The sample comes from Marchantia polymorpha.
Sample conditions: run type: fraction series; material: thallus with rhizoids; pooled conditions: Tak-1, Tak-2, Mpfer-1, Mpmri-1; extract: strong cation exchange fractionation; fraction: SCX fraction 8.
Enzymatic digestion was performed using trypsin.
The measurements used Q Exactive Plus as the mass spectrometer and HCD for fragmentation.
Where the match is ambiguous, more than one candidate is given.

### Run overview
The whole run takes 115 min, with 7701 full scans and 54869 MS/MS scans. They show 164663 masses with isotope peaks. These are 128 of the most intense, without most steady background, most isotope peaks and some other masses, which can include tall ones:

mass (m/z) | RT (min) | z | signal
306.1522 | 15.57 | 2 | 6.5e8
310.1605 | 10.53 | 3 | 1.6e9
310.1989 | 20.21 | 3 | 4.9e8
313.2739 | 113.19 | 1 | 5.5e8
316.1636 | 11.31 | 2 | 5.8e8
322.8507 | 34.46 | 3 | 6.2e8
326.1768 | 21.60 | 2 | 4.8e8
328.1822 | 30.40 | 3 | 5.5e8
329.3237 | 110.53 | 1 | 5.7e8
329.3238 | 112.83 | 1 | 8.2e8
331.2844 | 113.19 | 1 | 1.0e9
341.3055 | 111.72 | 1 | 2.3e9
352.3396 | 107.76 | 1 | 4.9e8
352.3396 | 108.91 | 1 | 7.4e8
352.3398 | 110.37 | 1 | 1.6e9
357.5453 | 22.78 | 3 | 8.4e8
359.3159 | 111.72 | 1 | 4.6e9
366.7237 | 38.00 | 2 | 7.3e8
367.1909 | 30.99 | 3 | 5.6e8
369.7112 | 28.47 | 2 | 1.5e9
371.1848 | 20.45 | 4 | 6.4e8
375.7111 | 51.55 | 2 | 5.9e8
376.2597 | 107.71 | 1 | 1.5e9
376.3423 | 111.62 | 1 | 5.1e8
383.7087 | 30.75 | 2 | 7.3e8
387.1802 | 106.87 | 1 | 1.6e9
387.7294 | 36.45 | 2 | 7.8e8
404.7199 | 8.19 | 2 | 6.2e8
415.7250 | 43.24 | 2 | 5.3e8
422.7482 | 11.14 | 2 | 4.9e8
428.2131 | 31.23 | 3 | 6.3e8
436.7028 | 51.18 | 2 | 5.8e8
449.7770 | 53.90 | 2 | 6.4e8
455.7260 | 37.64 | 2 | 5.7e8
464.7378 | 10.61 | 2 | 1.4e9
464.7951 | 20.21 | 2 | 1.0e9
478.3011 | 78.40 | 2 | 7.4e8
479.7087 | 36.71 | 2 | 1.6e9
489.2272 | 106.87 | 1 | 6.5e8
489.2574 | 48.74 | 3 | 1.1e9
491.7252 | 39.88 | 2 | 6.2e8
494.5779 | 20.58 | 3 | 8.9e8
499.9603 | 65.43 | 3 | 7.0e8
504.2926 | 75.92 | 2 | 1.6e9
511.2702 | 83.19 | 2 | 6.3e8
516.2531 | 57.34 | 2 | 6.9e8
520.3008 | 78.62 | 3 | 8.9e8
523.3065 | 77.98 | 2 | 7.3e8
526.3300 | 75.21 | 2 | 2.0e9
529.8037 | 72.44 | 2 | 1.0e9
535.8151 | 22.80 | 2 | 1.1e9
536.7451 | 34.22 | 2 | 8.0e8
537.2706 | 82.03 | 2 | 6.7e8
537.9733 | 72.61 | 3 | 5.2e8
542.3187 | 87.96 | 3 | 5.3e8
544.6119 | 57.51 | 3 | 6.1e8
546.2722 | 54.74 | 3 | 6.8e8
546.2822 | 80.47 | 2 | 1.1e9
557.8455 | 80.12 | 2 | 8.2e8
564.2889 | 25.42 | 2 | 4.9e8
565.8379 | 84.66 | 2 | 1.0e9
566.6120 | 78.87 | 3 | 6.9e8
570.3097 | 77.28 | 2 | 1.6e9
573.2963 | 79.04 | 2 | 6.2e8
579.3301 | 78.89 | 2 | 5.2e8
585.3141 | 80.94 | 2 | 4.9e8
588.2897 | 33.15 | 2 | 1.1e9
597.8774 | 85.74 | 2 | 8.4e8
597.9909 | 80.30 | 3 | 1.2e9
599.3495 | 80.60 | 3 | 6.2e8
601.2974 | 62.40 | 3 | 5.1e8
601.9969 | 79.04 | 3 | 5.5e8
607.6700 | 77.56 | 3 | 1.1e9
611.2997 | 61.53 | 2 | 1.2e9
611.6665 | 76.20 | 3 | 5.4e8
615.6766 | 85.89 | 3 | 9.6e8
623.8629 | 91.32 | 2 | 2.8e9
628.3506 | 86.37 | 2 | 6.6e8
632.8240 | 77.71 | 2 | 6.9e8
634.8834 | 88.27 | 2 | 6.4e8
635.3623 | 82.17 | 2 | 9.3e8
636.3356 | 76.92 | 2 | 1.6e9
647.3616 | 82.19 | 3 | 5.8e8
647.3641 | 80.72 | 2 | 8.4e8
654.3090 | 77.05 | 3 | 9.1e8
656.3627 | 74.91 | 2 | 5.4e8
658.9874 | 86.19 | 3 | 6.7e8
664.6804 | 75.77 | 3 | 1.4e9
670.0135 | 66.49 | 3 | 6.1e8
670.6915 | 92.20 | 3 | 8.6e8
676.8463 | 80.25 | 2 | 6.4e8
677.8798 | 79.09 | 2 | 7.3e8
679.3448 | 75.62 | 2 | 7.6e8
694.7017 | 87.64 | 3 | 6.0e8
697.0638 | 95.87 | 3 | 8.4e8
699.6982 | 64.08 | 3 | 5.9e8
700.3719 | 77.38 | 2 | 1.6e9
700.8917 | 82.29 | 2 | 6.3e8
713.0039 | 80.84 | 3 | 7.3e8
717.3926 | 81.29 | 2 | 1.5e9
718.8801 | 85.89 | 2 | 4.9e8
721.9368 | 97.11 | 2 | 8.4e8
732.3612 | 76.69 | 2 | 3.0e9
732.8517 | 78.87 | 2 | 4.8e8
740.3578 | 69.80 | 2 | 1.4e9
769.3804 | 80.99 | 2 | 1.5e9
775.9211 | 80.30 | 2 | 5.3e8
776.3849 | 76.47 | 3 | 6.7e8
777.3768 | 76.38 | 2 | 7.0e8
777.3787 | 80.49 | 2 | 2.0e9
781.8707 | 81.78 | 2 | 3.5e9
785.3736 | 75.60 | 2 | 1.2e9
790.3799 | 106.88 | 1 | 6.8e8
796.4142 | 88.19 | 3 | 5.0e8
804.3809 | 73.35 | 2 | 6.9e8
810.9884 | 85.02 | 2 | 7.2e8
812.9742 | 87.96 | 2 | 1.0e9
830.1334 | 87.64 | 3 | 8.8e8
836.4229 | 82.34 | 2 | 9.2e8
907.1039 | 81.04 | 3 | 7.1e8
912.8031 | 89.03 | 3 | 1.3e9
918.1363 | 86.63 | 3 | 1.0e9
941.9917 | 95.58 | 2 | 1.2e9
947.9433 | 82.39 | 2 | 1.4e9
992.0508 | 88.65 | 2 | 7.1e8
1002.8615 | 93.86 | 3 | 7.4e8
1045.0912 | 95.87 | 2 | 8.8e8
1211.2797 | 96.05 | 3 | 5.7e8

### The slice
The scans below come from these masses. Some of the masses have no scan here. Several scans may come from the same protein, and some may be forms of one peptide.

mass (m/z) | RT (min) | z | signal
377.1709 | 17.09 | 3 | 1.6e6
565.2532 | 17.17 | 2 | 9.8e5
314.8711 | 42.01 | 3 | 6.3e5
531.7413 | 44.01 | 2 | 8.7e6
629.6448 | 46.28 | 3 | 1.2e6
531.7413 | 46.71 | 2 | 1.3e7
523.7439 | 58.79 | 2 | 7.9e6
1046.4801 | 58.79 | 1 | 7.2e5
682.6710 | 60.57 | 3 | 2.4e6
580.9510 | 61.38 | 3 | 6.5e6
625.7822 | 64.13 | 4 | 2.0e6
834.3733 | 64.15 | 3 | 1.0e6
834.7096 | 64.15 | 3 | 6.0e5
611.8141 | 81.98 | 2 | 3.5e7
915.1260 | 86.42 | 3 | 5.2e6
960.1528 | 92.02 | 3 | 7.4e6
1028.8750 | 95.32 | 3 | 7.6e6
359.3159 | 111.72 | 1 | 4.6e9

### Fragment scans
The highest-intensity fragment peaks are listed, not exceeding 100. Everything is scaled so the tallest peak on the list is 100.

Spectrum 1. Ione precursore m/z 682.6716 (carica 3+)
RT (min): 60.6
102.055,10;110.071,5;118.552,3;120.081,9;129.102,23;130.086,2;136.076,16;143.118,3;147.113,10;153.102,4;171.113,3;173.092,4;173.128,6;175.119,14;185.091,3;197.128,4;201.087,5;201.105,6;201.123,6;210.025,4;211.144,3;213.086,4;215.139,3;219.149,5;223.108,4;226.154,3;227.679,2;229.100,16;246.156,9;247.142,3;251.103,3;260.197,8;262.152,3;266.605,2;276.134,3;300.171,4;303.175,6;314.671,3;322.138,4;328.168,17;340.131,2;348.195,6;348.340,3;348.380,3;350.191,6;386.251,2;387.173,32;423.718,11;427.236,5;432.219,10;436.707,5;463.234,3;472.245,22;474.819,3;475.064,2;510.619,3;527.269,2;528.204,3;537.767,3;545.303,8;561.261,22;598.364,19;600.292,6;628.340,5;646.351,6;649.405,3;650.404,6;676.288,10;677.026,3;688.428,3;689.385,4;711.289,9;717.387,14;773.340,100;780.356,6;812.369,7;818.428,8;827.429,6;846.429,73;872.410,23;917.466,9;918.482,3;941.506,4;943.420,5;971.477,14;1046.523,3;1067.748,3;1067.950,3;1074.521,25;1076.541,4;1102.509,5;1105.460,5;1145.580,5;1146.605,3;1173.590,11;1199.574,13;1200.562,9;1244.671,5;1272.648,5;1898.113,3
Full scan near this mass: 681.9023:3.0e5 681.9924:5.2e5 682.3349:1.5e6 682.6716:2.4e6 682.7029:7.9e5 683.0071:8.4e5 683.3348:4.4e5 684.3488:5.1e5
Ion assignments: {"imm E": 102.055, "internal TA": 173.092, "internal SI-CO": 173.128, "y1": 175.119, "internal PD-CO": 185.091, "internal VP": 197.128, "internal AE": 201.087, "internal PM-CO": 201.105, "internal SI": 201.123, "internal PD": 213.086, "internal IT": 215.139, "internal PM": 229.100, "y2": 246.156, "b6-H2O++": 314.671, "internal PMV": 328.168, "b7-H2O++": 350.191, "y7++": 387.173, "b8++": 423.718, "internal PMVV": 427.236, "b4": 432.219, "y8++": 436.707, "b9++": 472.245, "b10++": 537.767, "b5": 545.303, "y5": 561.261, "y11++": 600.292, "b6-H2O": 628.340, "b6": 646.351, "y6": 676.288, "b7": 717.387, "y7": 773.340, "b8": 846.429, "y8": 872.410, "y9": 971.477, "a10": 1046.523, "b10": 1074.521, "y10": 1102.509, "b11": 1173.590, "y11": 1199.574, "a12": 1244.671, "b12": 1272.648}
Proposed peptide: RSTSITAEPMVVPDEGEAR selected as M+1
Conf.: 0.99

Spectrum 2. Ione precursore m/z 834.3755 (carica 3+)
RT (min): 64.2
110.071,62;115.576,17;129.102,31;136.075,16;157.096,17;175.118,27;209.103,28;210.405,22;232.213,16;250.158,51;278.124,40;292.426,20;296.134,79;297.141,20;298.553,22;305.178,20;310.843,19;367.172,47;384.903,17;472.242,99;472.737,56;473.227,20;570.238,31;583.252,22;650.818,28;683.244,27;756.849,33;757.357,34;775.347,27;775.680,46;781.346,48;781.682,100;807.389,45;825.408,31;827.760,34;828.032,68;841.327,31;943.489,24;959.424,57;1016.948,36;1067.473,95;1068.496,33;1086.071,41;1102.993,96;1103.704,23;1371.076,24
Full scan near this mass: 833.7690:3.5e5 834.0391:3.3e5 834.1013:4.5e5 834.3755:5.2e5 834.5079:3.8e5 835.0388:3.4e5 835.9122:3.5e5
Ion assignments: {"imm H": 110.071, "y1": 175.118, "internal HA": 209.103, "y4++": 250.158, "b3-H2O": 278.124, "b3": 296.134, "b4": 367.172, "y8++": 472.242, "internal PDEID": 570.238, "b6": 583.252, "y11++": 650.818, "y13++": 756.849, "y13++ iso1": 757.357, "y20+++": 781.346, "y20+++ iso1": 781.682, "y7-NH3": 825.408, "precursor-H2O+++": 828.032, "b8": 841.327, "y16++": 959.424, "y17++": 1016.948, "y18++": 1067.473, "y19++": 1102.993}
Proposed peptide: ASHATDEEFPDEIDTPMDRPAR selected as M+1
Conf.: 0.90

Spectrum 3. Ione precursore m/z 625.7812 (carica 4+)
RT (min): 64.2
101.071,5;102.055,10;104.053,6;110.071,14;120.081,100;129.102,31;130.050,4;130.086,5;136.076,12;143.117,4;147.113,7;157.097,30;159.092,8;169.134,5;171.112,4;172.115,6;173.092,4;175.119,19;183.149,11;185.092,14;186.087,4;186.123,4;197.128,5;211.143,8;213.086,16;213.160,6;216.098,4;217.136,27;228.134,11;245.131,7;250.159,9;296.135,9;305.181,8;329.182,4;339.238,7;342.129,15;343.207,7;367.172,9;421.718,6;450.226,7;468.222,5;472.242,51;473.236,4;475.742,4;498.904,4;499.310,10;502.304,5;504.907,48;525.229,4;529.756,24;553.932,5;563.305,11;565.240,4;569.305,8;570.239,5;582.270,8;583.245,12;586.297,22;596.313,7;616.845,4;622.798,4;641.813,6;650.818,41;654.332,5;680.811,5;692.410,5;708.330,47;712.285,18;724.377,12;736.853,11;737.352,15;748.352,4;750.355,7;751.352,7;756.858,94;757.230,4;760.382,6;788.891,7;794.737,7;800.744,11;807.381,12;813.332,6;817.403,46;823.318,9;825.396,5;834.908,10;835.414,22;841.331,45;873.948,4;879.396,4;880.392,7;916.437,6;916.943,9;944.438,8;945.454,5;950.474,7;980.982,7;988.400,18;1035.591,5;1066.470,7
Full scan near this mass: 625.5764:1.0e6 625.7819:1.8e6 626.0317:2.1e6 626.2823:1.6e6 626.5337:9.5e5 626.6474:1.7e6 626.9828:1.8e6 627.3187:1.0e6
Ion assignments: {"imm E": 102.055, "imm M": 104.053, "imm H": 110.071, "imm F": 120.081, "internal AT": 173.092, "y1": 175.119, "internal PD-CO": 185.092, "internal PD": 213.086, "y4++": 250.159, "b3": 296.135, "internal PDE": 342.129, "y3": 343.207, "b4": 367.172, "y7++": 421.718, "b5": 468.222, "y8++": 472.242, "y4": 499.310, "y13+++": 504.907, "y9++": 529.756, "y14+++": 553.932, "b6-H2O": 565.240, "internal PDEID": 570.239, "b6": 583.245, "y10++": 586.297, "y11-H2O++": 641.813, "y11++": 650.818, "y12++": 708.330, "b7": 712.285, "y13-NH3++": 748.352, "y13++": 756.858, "a8": 813.332, "b8-H2O": 823.318, "y7-NH3": 825.396, "b8": 841.331, "b9": 988.400}
Proposed peptide: ASHATDEEFPDEIDTPMDRPAR
Conf.: 0.99
Probably co-isolated: VGATPIKYPVIDNSVHGSVSGDTGK/4 at m/z 625.33, with y1 147.113, b2 157.097, b3 228.134, y3 305.181, b4 329.182, y9 807.381, y10 944.438

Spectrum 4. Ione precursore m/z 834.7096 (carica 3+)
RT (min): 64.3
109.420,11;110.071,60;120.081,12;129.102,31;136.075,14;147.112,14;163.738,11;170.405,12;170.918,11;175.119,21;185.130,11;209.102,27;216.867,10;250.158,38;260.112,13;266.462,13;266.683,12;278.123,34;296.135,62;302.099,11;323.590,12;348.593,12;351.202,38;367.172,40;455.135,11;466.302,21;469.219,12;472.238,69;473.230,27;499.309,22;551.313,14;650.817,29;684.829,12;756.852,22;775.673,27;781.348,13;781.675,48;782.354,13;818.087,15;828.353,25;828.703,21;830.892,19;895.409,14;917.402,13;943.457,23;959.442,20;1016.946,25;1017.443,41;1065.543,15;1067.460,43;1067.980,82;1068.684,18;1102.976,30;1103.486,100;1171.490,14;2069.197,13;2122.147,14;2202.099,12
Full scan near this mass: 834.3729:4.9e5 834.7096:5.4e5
Ion assignments: {"imm H": 110.071, "imm F": 120.081, "y1": 175.119, "y4++": 250.158, "b3-H2O": 278.123, "b3": 296.135, "b4": 367.172, "y8++": 472.238, "y4": 499.309, "y11++": 650.817, "y13++": 756.852, "y20+++": 781.348, "y20+++ iso1": 781.675, "precursor-NH3+++": 828.353, "y16++": 959.442, "y17++": 1016.946, "y17++ iso1": 1017.443, "y18++": 1067.460, "y19++": 1102.976, "y19++ iso1": 1103.486}
Proposed peptide: ASHATDEEFPDEIDTPMDRPAR selected as M+2
Conf.: 0.90

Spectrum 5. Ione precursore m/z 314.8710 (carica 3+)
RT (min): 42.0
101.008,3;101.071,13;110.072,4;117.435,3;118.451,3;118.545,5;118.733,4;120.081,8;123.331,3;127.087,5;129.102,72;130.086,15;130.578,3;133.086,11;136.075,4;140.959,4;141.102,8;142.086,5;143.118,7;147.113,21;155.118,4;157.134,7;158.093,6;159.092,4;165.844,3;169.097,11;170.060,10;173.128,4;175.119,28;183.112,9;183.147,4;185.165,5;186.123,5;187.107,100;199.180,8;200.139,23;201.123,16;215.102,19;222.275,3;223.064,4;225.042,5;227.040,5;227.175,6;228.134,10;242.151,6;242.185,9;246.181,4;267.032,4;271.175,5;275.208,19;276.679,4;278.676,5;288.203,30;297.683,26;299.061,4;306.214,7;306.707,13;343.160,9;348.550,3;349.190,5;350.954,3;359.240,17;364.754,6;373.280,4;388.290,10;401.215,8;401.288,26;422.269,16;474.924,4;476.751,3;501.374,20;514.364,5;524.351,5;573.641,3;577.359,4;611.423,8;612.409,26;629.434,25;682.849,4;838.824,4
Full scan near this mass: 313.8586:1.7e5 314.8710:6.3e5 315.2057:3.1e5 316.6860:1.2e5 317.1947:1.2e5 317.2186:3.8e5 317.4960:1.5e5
Ion assignments: {"imm Q": 101.071, "y1-H2O": 129.102, "y1-NH3": 130.086, "y1": 147.113, "a2": 187.107, "b2": 215.102, "y2": 275.208, "y5-NH3++": 306.707, "internal DVQ": 343.160, "y6++": 364.754, "y3": 388.290, "y7++": 422.269, "y4": 501.374, "y5-NH3": 612.409, "y5": 629.434}
Proposed peptide: VDVQLLKK
Conf.: 0.99

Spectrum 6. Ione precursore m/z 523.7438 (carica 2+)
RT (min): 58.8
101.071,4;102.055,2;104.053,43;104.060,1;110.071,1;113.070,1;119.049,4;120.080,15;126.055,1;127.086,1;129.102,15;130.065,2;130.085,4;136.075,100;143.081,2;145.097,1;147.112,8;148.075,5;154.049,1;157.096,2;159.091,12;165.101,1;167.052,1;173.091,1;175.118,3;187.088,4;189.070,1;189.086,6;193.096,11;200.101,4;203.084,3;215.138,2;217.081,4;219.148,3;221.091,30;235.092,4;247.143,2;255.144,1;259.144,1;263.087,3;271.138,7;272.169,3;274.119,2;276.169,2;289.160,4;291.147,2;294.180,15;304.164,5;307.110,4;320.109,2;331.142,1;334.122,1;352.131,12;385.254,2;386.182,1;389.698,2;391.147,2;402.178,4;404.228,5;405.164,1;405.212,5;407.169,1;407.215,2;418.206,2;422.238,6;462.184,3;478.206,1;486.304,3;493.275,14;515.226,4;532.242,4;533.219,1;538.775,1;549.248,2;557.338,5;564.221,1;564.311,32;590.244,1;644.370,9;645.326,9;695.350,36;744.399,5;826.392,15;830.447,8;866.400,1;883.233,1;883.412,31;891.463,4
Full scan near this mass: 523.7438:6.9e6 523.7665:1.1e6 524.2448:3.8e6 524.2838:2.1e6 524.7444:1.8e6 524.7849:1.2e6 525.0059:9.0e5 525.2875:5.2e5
Ion assignments: {"imm Q": 101.071, "imm M": 104.053, "imm F": 120.080, "y1-H2O": 129.102, "y1-NH3": 130.085, "imm Y": 136.075, "internal AA": 143.081, "y1": 147.112, "internal GM": 189.070, "a2": 193.096, "internal AQ": 200.101, "internal MA": 203.084, "b2": 221.091, "internal MM-CO": 235.092, "y4++": 247.143, "internal MM": 263.087, "internal AAQ": 271.138, "internal MAA": 274.119, "y2-H2O": 276.169, "y2": 294.180, "internal GMM": 320.109, "b3-H2O": 334.122, "b3": 352.131, "internal GMMA": 391.147, "internal MAAQ": 402.178, "y3-H2O": 404.228, "y3-NH3": 405.212, "internal AAQF": 418.206, "y3": 422.238, "y4": 493.275, "precursor-NH3++": 515.226, "y5": 564.311, "y6": 695.350, "y7": 826.392, "y8": 883.412}
Proposed peptide: YGMMAAQFK
Conf.: 0.99

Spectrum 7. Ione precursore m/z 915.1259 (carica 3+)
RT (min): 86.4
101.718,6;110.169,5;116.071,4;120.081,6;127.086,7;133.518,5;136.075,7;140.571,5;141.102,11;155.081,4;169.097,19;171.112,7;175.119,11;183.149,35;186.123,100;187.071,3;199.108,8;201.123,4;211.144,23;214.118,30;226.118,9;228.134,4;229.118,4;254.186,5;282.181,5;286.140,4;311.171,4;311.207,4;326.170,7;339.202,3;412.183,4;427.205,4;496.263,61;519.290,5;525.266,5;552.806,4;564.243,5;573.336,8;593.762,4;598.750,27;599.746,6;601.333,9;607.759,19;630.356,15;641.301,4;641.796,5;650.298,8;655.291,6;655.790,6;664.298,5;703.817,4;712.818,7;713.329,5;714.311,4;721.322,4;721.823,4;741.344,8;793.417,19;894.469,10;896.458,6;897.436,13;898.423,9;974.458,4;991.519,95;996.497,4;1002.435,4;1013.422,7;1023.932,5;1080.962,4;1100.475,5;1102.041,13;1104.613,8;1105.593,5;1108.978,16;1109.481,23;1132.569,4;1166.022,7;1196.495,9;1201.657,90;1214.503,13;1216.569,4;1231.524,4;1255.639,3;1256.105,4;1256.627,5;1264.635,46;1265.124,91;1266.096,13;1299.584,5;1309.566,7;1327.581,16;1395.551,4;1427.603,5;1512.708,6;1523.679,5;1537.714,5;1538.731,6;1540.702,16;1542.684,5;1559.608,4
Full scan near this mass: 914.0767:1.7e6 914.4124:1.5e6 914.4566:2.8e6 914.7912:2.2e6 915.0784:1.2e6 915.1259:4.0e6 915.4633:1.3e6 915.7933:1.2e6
Ion assignments: {"internal GP-CO": 127.086, "imm Y": 136.075, "internal GP": 155.081, "internal PT-CO": 171.112, "y1": 175.119, "internal PI-CO": 183.149, "a2": 186.123, "internal PT": 199.108, "internal SL": 201.123, "internal PI": 211.144, "b2": 214.118, "internal ID": 229.118, "internal PST": 286.140, "b3": 311.171, "internal PID": 326.170, "y9++": 496.263, "y10++": 552.806, "y5": 573.336, "y11++": 601.333, "y6": 630.356, "b12++": 714.311, "y7": 793.417, "y8": 894.469, "y9": 991.519, "b8": 996.497, "y19++": 1102.041, "y10": 1104.613, "y11": 1201.657, "y22-NH3++": 1256.105, "y22++": 1264.635, "b12": 1427.603, "a13": 1512.708, "b13-NH3": 1523.679, "b13": 1540.702}
Proposed peptide: NVPIDWRDDDNSLPLPTYGPSTLR selected as M+2
Conf.: 0.99

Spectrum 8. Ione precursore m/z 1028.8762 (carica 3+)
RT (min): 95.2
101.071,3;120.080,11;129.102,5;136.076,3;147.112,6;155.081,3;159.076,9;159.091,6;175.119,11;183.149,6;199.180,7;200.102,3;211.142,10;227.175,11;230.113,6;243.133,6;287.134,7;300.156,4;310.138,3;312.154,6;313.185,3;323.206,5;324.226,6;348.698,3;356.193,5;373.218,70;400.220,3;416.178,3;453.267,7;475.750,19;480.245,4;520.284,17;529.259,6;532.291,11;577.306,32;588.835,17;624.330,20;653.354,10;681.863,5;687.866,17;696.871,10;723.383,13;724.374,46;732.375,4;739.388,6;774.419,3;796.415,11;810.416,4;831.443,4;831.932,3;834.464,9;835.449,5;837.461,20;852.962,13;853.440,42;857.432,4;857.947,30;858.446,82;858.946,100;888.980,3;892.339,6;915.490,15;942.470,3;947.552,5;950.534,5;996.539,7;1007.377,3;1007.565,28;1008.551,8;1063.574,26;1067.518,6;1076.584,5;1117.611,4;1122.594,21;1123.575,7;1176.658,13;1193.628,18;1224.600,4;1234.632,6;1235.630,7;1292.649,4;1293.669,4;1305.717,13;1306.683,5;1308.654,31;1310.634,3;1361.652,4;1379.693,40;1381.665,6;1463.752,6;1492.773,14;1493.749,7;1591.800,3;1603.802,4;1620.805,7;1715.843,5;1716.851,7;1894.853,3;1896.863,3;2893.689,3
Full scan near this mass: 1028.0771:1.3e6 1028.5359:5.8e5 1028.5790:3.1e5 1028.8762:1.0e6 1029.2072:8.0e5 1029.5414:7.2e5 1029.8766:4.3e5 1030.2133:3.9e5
Ion assignments: {"imm Q": 101.071, "imm F": 120.080, "b2": 159.076, "y1": 175.119, "internal PI-CO": 183.149, "internal II-CO": 199.180, "internal AQ": 200.102, "internal PI": 211.142, "internal II": 227.175, "b3": 230.113, "internal IE": 243.133, "internal SAQ": 287.134, "internal LAD": 300.156, "internal DVP": 312.154, "internal PKS": 313.185, "internal PPK": 323.206, "internal PII": 324.226, "y3-NH3": 356.193, "y3": 373.218, "internal SAQL": 400.220, "internal ESAQ": 416.178, "internal PIIE": 453.267, "b10++": 475.750, "y4": 520.284, "b11++": 532.291, "y5": 577.306, "b12++": 588.835, "internal PPKSDV": 624.330, "b13++": 653.354, "b14-H2O++": 687.866, "b14++": 696.871, "b15-H2O++": 723.383, "y6": 724.374, "b16++": 796.415, "y7": 837.461, "b17++": 852.962, "b9": 853.440, "y8": 950.534, "y9": 1007.565, "b11": 1063.574, "y10": 1122.594, "b12": 1176.658, "y11": 1193.628, "y12": 1308.654, "y13": 1379.693, "y14": 1492.773, "y15-NH3": 1603.802}
Proposed peptide: TGAPPKSDVPIIESAQLADADGLIFGFPTR selected as M+1
Conf.: 0.99

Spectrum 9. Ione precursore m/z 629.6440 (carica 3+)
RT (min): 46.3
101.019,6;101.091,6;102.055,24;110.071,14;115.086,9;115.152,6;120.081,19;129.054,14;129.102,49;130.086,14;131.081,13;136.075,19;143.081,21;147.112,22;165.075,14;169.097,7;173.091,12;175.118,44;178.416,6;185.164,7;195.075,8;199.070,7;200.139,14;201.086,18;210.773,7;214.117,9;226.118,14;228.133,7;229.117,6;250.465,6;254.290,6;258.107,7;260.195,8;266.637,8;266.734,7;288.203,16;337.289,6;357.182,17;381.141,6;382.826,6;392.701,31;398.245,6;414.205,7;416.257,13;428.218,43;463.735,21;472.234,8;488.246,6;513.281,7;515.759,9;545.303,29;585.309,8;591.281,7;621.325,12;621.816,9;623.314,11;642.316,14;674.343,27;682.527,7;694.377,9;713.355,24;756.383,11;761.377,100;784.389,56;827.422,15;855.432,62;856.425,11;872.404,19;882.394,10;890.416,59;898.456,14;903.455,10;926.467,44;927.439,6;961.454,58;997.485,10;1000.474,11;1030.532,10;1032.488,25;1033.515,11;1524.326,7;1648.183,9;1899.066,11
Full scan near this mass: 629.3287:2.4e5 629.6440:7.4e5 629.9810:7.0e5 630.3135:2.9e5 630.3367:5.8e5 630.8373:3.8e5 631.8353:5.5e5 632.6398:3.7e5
Ion assignments: {"imm E": 102.055, "internal AA-CO": 115.086, "b2-NH3++": 120.081, "internal AA": 143.081, "internal EA-CO": 173.091, "y1": 175.118, "internal EA": 201.086, "internal AAA": 214.117, "internal EQ": 258.107, "y2": 288.203, "b6++": 357.182, "b7++": 392.701, "internal REQ": 414.205, "y3": 416.257, "b8++": 428.218, "b9++": 463.735, "y8-H2O++": 472.234, "b4": 513.281, "y4": 545.303, "y12++": 623.314, "b5": 642.316, "y5": 674.343, "b6": 713.355, "y6": 761.377, "b7": 784.389, "b8": 855.432, "y7-H2O": 872.404, "y7": 890.416, "b9": 926.467, "y8": 961.454, "y9": 1032.488}
Proposed peptide: VREQEAAAAAESEEQLR
Conf.: 0.99

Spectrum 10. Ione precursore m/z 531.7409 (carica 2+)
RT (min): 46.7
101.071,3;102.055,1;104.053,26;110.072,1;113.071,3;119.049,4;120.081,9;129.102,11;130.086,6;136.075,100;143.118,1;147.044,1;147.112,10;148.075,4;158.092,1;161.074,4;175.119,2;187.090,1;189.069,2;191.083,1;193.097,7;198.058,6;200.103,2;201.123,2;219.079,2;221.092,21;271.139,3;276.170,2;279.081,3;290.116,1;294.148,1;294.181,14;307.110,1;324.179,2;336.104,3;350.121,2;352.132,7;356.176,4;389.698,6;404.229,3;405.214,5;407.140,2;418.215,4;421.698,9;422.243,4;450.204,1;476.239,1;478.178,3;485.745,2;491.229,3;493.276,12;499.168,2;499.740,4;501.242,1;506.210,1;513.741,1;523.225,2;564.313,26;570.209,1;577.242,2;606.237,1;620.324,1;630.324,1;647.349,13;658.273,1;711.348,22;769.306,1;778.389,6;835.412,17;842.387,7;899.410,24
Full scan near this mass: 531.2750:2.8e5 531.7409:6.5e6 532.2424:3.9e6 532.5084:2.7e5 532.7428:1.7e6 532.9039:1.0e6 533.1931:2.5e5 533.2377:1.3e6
Relative to scan 6, the neutral mass is about 15.99 Da heavier. Shared peaks include that scan's b2, b3, y1, y2, y3, y4 and y5. Shifted by that mass: scan 6's y6 to 711.348, y7 to 842.387, y8 to 899.410.
Ion assignments: {"imm Q": 101.071, "imm M": 104.053, "imm F": 120.081, "y1-H2O": 129.102, "y1-NH3": 130.086, "imm Y": 136.075, "y1": 147.112, "internal GM-CO": 161.074, "internal GM": 189.069, "internal M(+15.99)A-CO": 191.083, "a2": 193.097, "internal AQ": 200.103, "internal M(+15.99)A": 219.079, "b2": 221.092, "internal AAQ": 271.139, "y2-H2O": 276.170, "internal MM(+15.99)": 279.081, "internal M(+15.99)AA": 290.116, "y2": 294.181, "y6-CH4SO++": 324.179, "internal GMM(+15.99)": 336.104, "internal MM(+15.99)A": 350.121, "b3": 352.132, "y6++": 356.176, "y7-CH4SO++": 389.698, "y3-H2O": 404.229, "y3-NH3": 405.214, "internal GMM(+15.99)A": 407.140, "y7++": 421.698, "y3": 422.243, "y8++": 450.204, "y4": 493.276, "b4": 499.168, "precursor-CH4SO++": 499.740, "precursor-NH3++": 523.225, "y5": 564.313, "b5": 570.209, "b6-CH4SO": 577.242, "y6-CH4SO": 647.349, "y6": 711.348, "b7": 769.306, "y7-CH4SO": 778.389, "y8-CH4SO": 835.412, "y7": 842.387, "y8": 899.410}
Proposed peptide: YGMM(+15.99)AAQFK
Conf.: 0.99

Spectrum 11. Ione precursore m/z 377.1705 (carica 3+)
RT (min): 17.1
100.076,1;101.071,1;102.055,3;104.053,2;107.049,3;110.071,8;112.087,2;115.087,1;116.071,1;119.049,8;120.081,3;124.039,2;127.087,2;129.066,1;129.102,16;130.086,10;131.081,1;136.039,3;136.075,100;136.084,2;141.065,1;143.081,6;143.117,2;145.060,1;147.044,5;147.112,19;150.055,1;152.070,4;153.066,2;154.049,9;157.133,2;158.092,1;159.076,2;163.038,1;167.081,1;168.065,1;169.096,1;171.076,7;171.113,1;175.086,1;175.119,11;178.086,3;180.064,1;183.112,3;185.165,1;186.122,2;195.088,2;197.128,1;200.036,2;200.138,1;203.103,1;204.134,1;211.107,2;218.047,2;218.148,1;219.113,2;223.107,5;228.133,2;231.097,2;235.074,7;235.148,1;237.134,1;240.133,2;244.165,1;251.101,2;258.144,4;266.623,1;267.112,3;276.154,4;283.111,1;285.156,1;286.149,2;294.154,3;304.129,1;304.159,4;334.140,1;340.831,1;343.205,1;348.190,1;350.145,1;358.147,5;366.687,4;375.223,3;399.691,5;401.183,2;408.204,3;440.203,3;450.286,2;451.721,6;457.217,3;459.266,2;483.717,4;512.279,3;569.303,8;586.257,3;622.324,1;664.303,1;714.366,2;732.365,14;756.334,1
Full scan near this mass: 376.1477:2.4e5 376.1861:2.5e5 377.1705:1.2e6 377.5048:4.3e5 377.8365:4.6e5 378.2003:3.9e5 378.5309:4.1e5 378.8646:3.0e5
Ion assignments: {"imm E": 102.055, "imm M": 104.053, "imm H": 110.071, "y1-H2O": 129.102, "y1-NH3": 130.086, "imm Y": 136.075, "y1": 147.112, "internal GH": 195.088, "a2": 223.107, "internal SM(+15.99)": 235.074, "internal HV": 237.134, "b2": 251.101, "y2-H2O": 258.144, "y2": 276.154, "y5++": 285.156, "internal GHV": 294.154, "b3-CH4SO": 334.140, "internal YGH": 358.147, "y6++": 366.687, "y3": 375.223, "y7-CH4SO++": 408.204, "y7++": 440.203, "y8-CH4SO++": 451.721, "internal YGHV": 457.217, "y8++": 483.717, "y4": 512.279, "y5": 569.303, "y6": 732.365}
Proposed peptide: YSM(+15.99)YGHVEK
Conf.: 0.99

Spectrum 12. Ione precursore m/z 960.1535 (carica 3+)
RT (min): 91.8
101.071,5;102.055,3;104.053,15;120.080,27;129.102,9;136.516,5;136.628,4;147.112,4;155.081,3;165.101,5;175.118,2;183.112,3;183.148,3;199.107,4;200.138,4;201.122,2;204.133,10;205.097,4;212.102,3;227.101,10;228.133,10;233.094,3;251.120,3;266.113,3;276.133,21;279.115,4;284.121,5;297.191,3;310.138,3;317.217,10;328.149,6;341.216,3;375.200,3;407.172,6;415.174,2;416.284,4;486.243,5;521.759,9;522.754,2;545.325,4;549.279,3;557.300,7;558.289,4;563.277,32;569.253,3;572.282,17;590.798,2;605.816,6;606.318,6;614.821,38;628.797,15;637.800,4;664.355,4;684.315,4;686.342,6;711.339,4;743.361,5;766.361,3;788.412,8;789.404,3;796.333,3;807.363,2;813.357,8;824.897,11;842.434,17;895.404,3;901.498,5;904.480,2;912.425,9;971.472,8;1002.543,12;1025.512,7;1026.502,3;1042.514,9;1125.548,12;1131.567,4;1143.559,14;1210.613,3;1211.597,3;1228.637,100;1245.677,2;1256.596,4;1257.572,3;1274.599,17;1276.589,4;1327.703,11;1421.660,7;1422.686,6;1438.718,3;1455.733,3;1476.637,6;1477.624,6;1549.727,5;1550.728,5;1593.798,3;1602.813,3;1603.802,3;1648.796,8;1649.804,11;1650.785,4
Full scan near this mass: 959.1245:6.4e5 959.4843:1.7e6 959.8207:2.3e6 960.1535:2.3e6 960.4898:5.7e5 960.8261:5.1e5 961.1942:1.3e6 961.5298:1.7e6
Ion assignments: {"imm Q": 101.071, "imm E": 102.055, "imm M": 104.053, "b3-H2O++": 120.080, "y1-H2O": 129.102, "y1": 147.112, "internal PE-CO": 199.107, "internal QV-CO": 200.138, "y2": 204.133, "internal PE": 227.101, "internal QV": 228.133, "internal TM": 233.094, "internal MF-CO": 251.120, "internal FQ": 276.133, "internal MF": 279.115, "internal PET-H2O": 310.138, "y3": 317.217, "internal PET": 328.149, "internal FQV": 375.200, "internal MFQ": 407.172, "y4": 416.284, "b10++": 486.243, "b11++": 521.759, "y5": 545.325, "b6": 557.300, "b12-H2O++": 563.277, "b12++": 572.282, "y11-H2O++": 605.816, "y11-H2O++ iso1": 606.318, "y11++": 614.821, "b13-H2O++": 628.797, "b13++": 637.800, "y12++": 664.355, "internal PETLNE": 684.315, "b7": 686.342, "b14++": 711.339, "b8": 743.361, "b15-H2O++": 766.361, "y7": 788.412, "b16++": 824.897, "b9": 842.434, "y8": 901.498, "b10": 971.472, "y9": 1002.543, "b11": 1042.514, "b12-H2O": 1125.548, "y10": 1131.567, "b12": 1143.559, "y11-H2O": 1210.613, "y11-NH3": 1211.597, "y11": 1228.637, "b13-H2O": 1256.596, "b13-NH3": 1257.572, "b13": 1274.599, "y12": 1327.703, "b14": 1421.660, "y13-NH3": 1438.718, "b15": 1549.727, "b15 iso1": 1550.728, "y14": 1602.813, "b16": 1648.796, "b16 iso1": 1649.804}
Proposed peptide: KGANSVEGVEATMFQVPETLNEEVLGK selected as M+2
Conf.: 0.99

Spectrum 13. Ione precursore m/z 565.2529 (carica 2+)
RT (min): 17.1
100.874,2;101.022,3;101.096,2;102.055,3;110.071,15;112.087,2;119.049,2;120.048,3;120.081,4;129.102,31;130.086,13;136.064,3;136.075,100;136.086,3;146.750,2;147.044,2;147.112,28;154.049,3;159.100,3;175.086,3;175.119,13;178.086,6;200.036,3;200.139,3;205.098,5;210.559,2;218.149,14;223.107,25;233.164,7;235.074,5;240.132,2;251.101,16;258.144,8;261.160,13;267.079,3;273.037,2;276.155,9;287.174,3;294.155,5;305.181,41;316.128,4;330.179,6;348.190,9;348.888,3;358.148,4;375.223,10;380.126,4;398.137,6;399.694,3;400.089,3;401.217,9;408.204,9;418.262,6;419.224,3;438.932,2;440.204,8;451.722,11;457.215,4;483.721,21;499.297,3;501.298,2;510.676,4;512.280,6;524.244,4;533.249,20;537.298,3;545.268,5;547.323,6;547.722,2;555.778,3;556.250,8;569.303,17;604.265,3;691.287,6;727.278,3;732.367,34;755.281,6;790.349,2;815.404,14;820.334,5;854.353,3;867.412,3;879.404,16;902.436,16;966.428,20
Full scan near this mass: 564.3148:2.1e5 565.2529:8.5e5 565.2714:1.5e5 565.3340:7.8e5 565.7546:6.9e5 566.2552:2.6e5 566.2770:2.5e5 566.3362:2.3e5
The same neutral mass as scan 11, in a different charge state and at about the same time. The peaks in common include that scan's y1, y2, y3, y4, y5, y6, y7++ and y8++.
Ion assignments: {"imm E": 102.055, "imm H": 110.071, "y1-H2O": 129.102, "y1-NH3": 130.086, "imm Y": 136.075, "y1": 147.112, "a2": 223.107, "internal SM(+15.99)": 235.074, "b2": 251.101, "y2-H2O": 258.144, "y2": 276.155, "internal GHV": 294.155, "internal YGH": 358.148, "y3": 375.223, "b3-H2O": 380.126, "b3": 398.137, "y7-CH4SO++": 408.204, "y7++": 440.204, "y8-CH4SO++": 451.722, "y8++": 483.721, "y4": 512.280, "precursor-CH4SO++": 533.249, "precursor-H2O++": 556.250, "y5": 569.303, "b6-CH4SO": 691.287, "y6": 732.367, "b6": 755.281, "b7-CH4SO": 790.349, "y7-CH4SO": 815.404, "b7": 854.353, "y7": 879.404, "y8-CH4SO": 902.436, "y8": 966.428}
Proposed peptide: YSM(+15.99)YGHVEK
Conf.: 0.99

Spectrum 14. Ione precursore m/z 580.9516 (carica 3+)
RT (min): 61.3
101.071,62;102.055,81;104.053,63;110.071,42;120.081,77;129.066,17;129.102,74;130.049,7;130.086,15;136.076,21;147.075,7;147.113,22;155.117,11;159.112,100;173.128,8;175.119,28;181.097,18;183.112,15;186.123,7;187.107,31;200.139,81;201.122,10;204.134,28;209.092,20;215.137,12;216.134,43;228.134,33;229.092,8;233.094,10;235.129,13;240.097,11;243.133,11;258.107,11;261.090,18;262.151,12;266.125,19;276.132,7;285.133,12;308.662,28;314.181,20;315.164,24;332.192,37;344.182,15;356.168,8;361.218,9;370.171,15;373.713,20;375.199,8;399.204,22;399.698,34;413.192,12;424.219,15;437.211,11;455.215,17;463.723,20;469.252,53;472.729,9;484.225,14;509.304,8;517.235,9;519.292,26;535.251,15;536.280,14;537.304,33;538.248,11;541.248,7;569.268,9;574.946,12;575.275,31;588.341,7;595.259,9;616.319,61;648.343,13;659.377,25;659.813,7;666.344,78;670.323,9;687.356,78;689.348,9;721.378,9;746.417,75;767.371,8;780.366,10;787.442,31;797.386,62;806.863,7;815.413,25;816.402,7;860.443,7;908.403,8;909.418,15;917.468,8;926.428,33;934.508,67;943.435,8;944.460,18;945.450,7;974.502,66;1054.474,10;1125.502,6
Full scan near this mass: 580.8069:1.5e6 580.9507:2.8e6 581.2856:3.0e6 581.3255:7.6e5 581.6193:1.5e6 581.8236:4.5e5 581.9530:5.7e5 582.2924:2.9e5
Ion assignments: {"imm Q": 101.071, "imm E": 102.055, "imm M": 104.053, "imm H": 110.071, "imm F": 120.081, "y1-H2O": 129.102, "y1-NH3": 130.086, "y1": 147.113, "a2": 181.097, "y2-H2O": 186.123, "y2-NH3": 187.107, "y2": 204.134, "b2": 209.092, "internal LE-CO": 215.137, "internal SK": 216.134, "internal EM-CO": 233.094, "y4++": 235.129, "internal EQ-H2O": 240.097, "internal LE": 243.133, "internal EQ": 258.107, "internal EM": 261.090, "internal HQ": 266.125, "internal FH": 285.133, "y5++": 308.662, "y3-H2O": 314.181, "y3-NH3": 315.164, "y3": 332.192, "y6++": 344.182, "internal AFH": 356.168, "y7-NH3++": 399.698, "internal FHQ": 413.192, "b4": 424.219, "y4": 469.252, "y8++": 472.729, "a5": 509.304, "b5-H2O": 519.292, "b5": 537.304, "y9++": 538.248, "precursor-H2O+++": 574.946, "precursor-NH3+++": 575.275, "y5": 616.319, "b6": 666.344, "y6-NH3": 670.323, "y6": 687.356, "b7": 797.386, "y7": 815.413, "b8": 926.428, "y8": 944.460}
Proposed peptide: (-17.03)-QPSKLEMEQAFHQGK
Conf.: 0.99
Probably co-isolated: SVGGNPIVFDR/2 at m/z 580.81, with y1 175.119, y3 437.211, y4 536.280, y6 746.417, y9 974.502

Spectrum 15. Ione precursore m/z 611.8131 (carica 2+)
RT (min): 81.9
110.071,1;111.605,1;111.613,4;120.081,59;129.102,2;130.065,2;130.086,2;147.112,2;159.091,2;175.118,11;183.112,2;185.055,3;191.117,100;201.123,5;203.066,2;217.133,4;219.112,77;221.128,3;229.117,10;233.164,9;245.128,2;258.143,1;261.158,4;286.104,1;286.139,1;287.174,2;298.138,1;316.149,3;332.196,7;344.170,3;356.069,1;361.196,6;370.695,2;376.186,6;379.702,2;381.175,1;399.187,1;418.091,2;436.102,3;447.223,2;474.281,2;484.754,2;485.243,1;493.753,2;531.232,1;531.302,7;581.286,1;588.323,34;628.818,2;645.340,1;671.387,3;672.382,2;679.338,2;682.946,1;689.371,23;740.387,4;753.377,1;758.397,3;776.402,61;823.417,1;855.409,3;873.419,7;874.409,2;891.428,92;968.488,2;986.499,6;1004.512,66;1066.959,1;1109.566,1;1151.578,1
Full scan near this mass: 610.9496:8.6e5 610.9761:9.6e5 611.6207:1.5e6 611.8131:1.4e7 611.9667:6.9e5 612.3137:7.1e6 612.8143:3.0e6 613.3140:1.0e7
Ion assignments: {"imm F": 120.081, "imm W": 159.091, "y1": 175.118, "internal DS-H2O": 185.055, "a2": 191.117, "internal LD-CO": 201.123, "internal DS": 203.066, "b2": 219.112, "internal LD": 229.117, "internal FL-CO": 233.164, "internal FL": 261.158, "internal LDS-H2O": 298.138, "internal LDS": 316.149, "b3": 332.196, "y2-NH3": 344.170, "y2": 361.196, "internal FLD": 376.186, "y7-H2O++": 379.702, "b4": 447.223, "y3": 474.281, "y9-H2O++": 493.753, "y4": 531.302, "y5": 588.323, "y6": 689.371, "y7-H2O": 758.397, "y7": 776.402, "y8-H2O": 873.419, "y8-NH3": 874.409, "y8": 891.428, "y9-H2O": 986.499, "y9": 1004.512, "y10": 1151.578}
Proposed peptide: AFLDSTGGLWR
Conf.: 0.99

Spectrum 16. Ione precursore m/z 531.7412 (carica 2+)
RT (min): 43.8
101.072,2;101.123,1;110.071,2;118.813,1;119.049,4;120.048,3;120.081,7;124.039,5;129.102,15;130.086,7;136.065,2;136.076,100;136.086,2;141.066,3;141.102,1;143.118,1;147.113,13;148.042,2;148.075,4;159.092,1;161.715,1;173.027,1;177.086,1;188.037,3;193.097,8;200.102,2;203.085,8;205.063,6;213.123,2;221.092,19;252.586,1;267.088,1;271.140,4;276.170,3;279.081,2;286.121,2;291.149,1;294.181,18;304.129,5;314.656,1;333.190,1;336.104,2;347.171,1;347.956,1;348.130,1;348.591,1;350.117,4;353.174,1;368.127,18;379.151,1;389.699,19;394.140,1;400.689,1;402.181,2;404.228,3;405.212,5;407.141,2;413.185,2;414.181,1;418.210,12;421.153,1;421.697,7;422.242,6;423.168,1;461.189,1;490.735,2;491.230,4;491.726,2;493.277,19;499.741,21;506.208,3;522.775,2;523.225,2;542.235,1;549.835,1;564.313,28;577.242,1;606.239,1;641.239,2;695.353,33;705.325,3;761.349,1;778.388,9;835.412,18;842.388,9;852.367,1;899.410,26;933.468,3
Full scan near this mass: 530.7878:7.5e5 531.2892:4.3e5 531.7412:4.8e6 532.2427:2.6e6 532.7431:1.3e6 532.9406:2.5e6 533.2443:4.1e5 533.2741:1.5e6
The same precursor as scan 10, but 3 min earlier. A modification may sit on another residue here, which would move the fragments between the two sites. The peaks in common include scan 10's y1, y2, y3, y4, y5, y7, y7++ and y8.
Ion assignments: {"imm Q": 101.072, "imm F": 120.081, "y1-H2O": 129.102, "y1-NH3": 130.086, "imm Y": 136.076, "y1": 147.113, "a2": 193.097, "internal AQ": 200.102, "internal MA": 203.085, "internal GM(+15.99)": 205.063, "b2": 221.092, "internal AAQ": 271.140, "y2-H2O": 276.170, "internal M(+15.99)M": 279.081, "y2": 294.181, "b3-CH4SO": 304.129, "internal GM(+15.99)M": 336.104, "internal AQF": 347.171, "b3-H2O": 350.117, "b3": 368.127, "y7-CH4SO++": 389.699, "internal MAAQ": 402.181, "y3-H2O": 404.228, "y3-NH3": 405.212, "internal GM(+15.99)MA": 407.141, "y7-NH3++": 413.185, "internal AAQF": 418.210, "internal M(+15.99)MAA": 421.153, "y7++": 421.697, "y3": 422.242, "y4": 493.277, "precursor-CH4SO++": 499.741, "b5-CH4SO": 506.208, "precursor-NH3++": 523.225, "y5": 564.313, "b6-CH4SO": 577.242, "b6": 641.239, "y6": 695.353, "y7-CH4SO": 778.388, "y8-CH4SO": 835.412, "y7": 842.388, "b8-CH4SO": 852.367, "y8": 899.410}
Proposed peptide: YGM(+15.99)MAAQFK
Conf.: 0.99

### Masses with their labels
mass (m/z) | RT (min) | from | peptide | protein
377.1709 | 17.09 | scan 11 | YSM(+15.99)YGHVEK | NAD(P)H dehydrogenase (quinone) (A0A176WHV2)
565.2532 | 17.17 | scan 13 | YSM(+15.99)YGHVEK | NAD(P)H dehydrogenase (quinone) (A0A176WHV2)
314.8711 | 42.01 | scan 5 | VDVQLLKK | Bms1-type G domain-containing protein (A0A176WEM2)
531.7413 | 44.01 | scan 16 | YGM(+15.99)MAAQFK | NAD(P)H dehydrogenase (quinone) (A0A176WHV2)
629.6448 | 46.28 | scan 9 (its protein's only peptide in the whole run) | VREQEAAAAAESEEQLR | UBX domain-containing protein (A0A176VJP1) (rests on one peptide)
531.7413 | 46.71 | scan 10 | YGMM(+15.99)AAQFK | NAD(P)H dehydrogenase (quinone) (A0A176WHV2)
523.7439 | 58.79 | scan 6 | YGMMAAQFK | NAD(P)H dehydrogenase (quinone) (A0A176WHV2)
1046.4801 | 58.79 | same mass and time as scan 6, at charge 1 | YGMMAAQFK | NAD(P)H dehydrogenase (quinone) (A0A176WHV2)
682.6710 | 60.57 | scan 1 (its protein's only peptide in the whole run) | RSTSITAEPMVVPDEGEAR selected as M+1 | UBX domain-containing protein (A0A176VJP1) (rests on one peptide)
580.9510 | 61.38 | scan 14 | (-17.03)-QPSKLEMEQAFHQGK | NAD(P)H dehydrogenase (quinone) (A0A176WHV2)
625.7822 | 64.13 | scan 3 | ASHATDEEFPDEIDTPMDRPAR | Bms1-type G domain-containing protein (A0A176WEM2)
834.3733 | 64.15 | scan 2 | ASHATDEEFPDEIDTPMDRPAR selected as M+1 | Bms1-type G domain-containing protein (A0A176WEM2)
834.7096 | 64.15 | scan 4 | ASHATDEEFPDEIDTPMDRPAR selected as M+2 | Bms1-type G domain-containing protein (A0A176WEM2)
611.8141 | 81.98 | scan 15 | AFLDSTGGLWR | NAD(P)H dehydrogenase (quinone) (A0A176WHV2)
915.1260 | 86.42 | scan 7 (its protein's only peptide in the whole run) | NVPIDWRDDDNSLPLPTYGPSTLR selected as M+2 | UBX domain-containing protein (A0A176VJP1) (rests on one peptide)
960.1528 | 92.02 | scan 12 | KGANSVEGVEATMFQVPETLNEEVLGK selected as M+2 | NAD(P)H dehydrogenase (quinone) (A0A176WHV2)
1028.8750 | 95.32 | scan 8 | TGAPPKSDVPIIESAQLADADGLIFGFPTR selected as M+1 | NAD(P)H dehydrogenase (quinone) (A0A176WHV2)
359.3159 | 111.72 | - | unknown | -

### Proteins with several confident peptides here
- Scans 1, 7 and 9: 3 peptides of UBX domain-containing protein (AXG93_3818s1540, A0A176VJP1). These scans cover residues 289-312, 634-652 and 809-825 of its 939 residues.
- Scans 2, 3, 4 and 5: 2 peptides of Bms1-type G domain-containing protein (AXG93_1502s1430, A0A176WEM2). These scans cover residues 95-102 and 496-517 of its 807 residues.
- Scans 6, 8, 10, 11, 12, 13, 14, 15 and 16: 6 peptides of NAD(P)H dehydrogenase (quinone) (AXG93_4085s1300, A0A176WHV2). These scans cover residues 10-18, 25-101 and 176-190 of its 204 residues.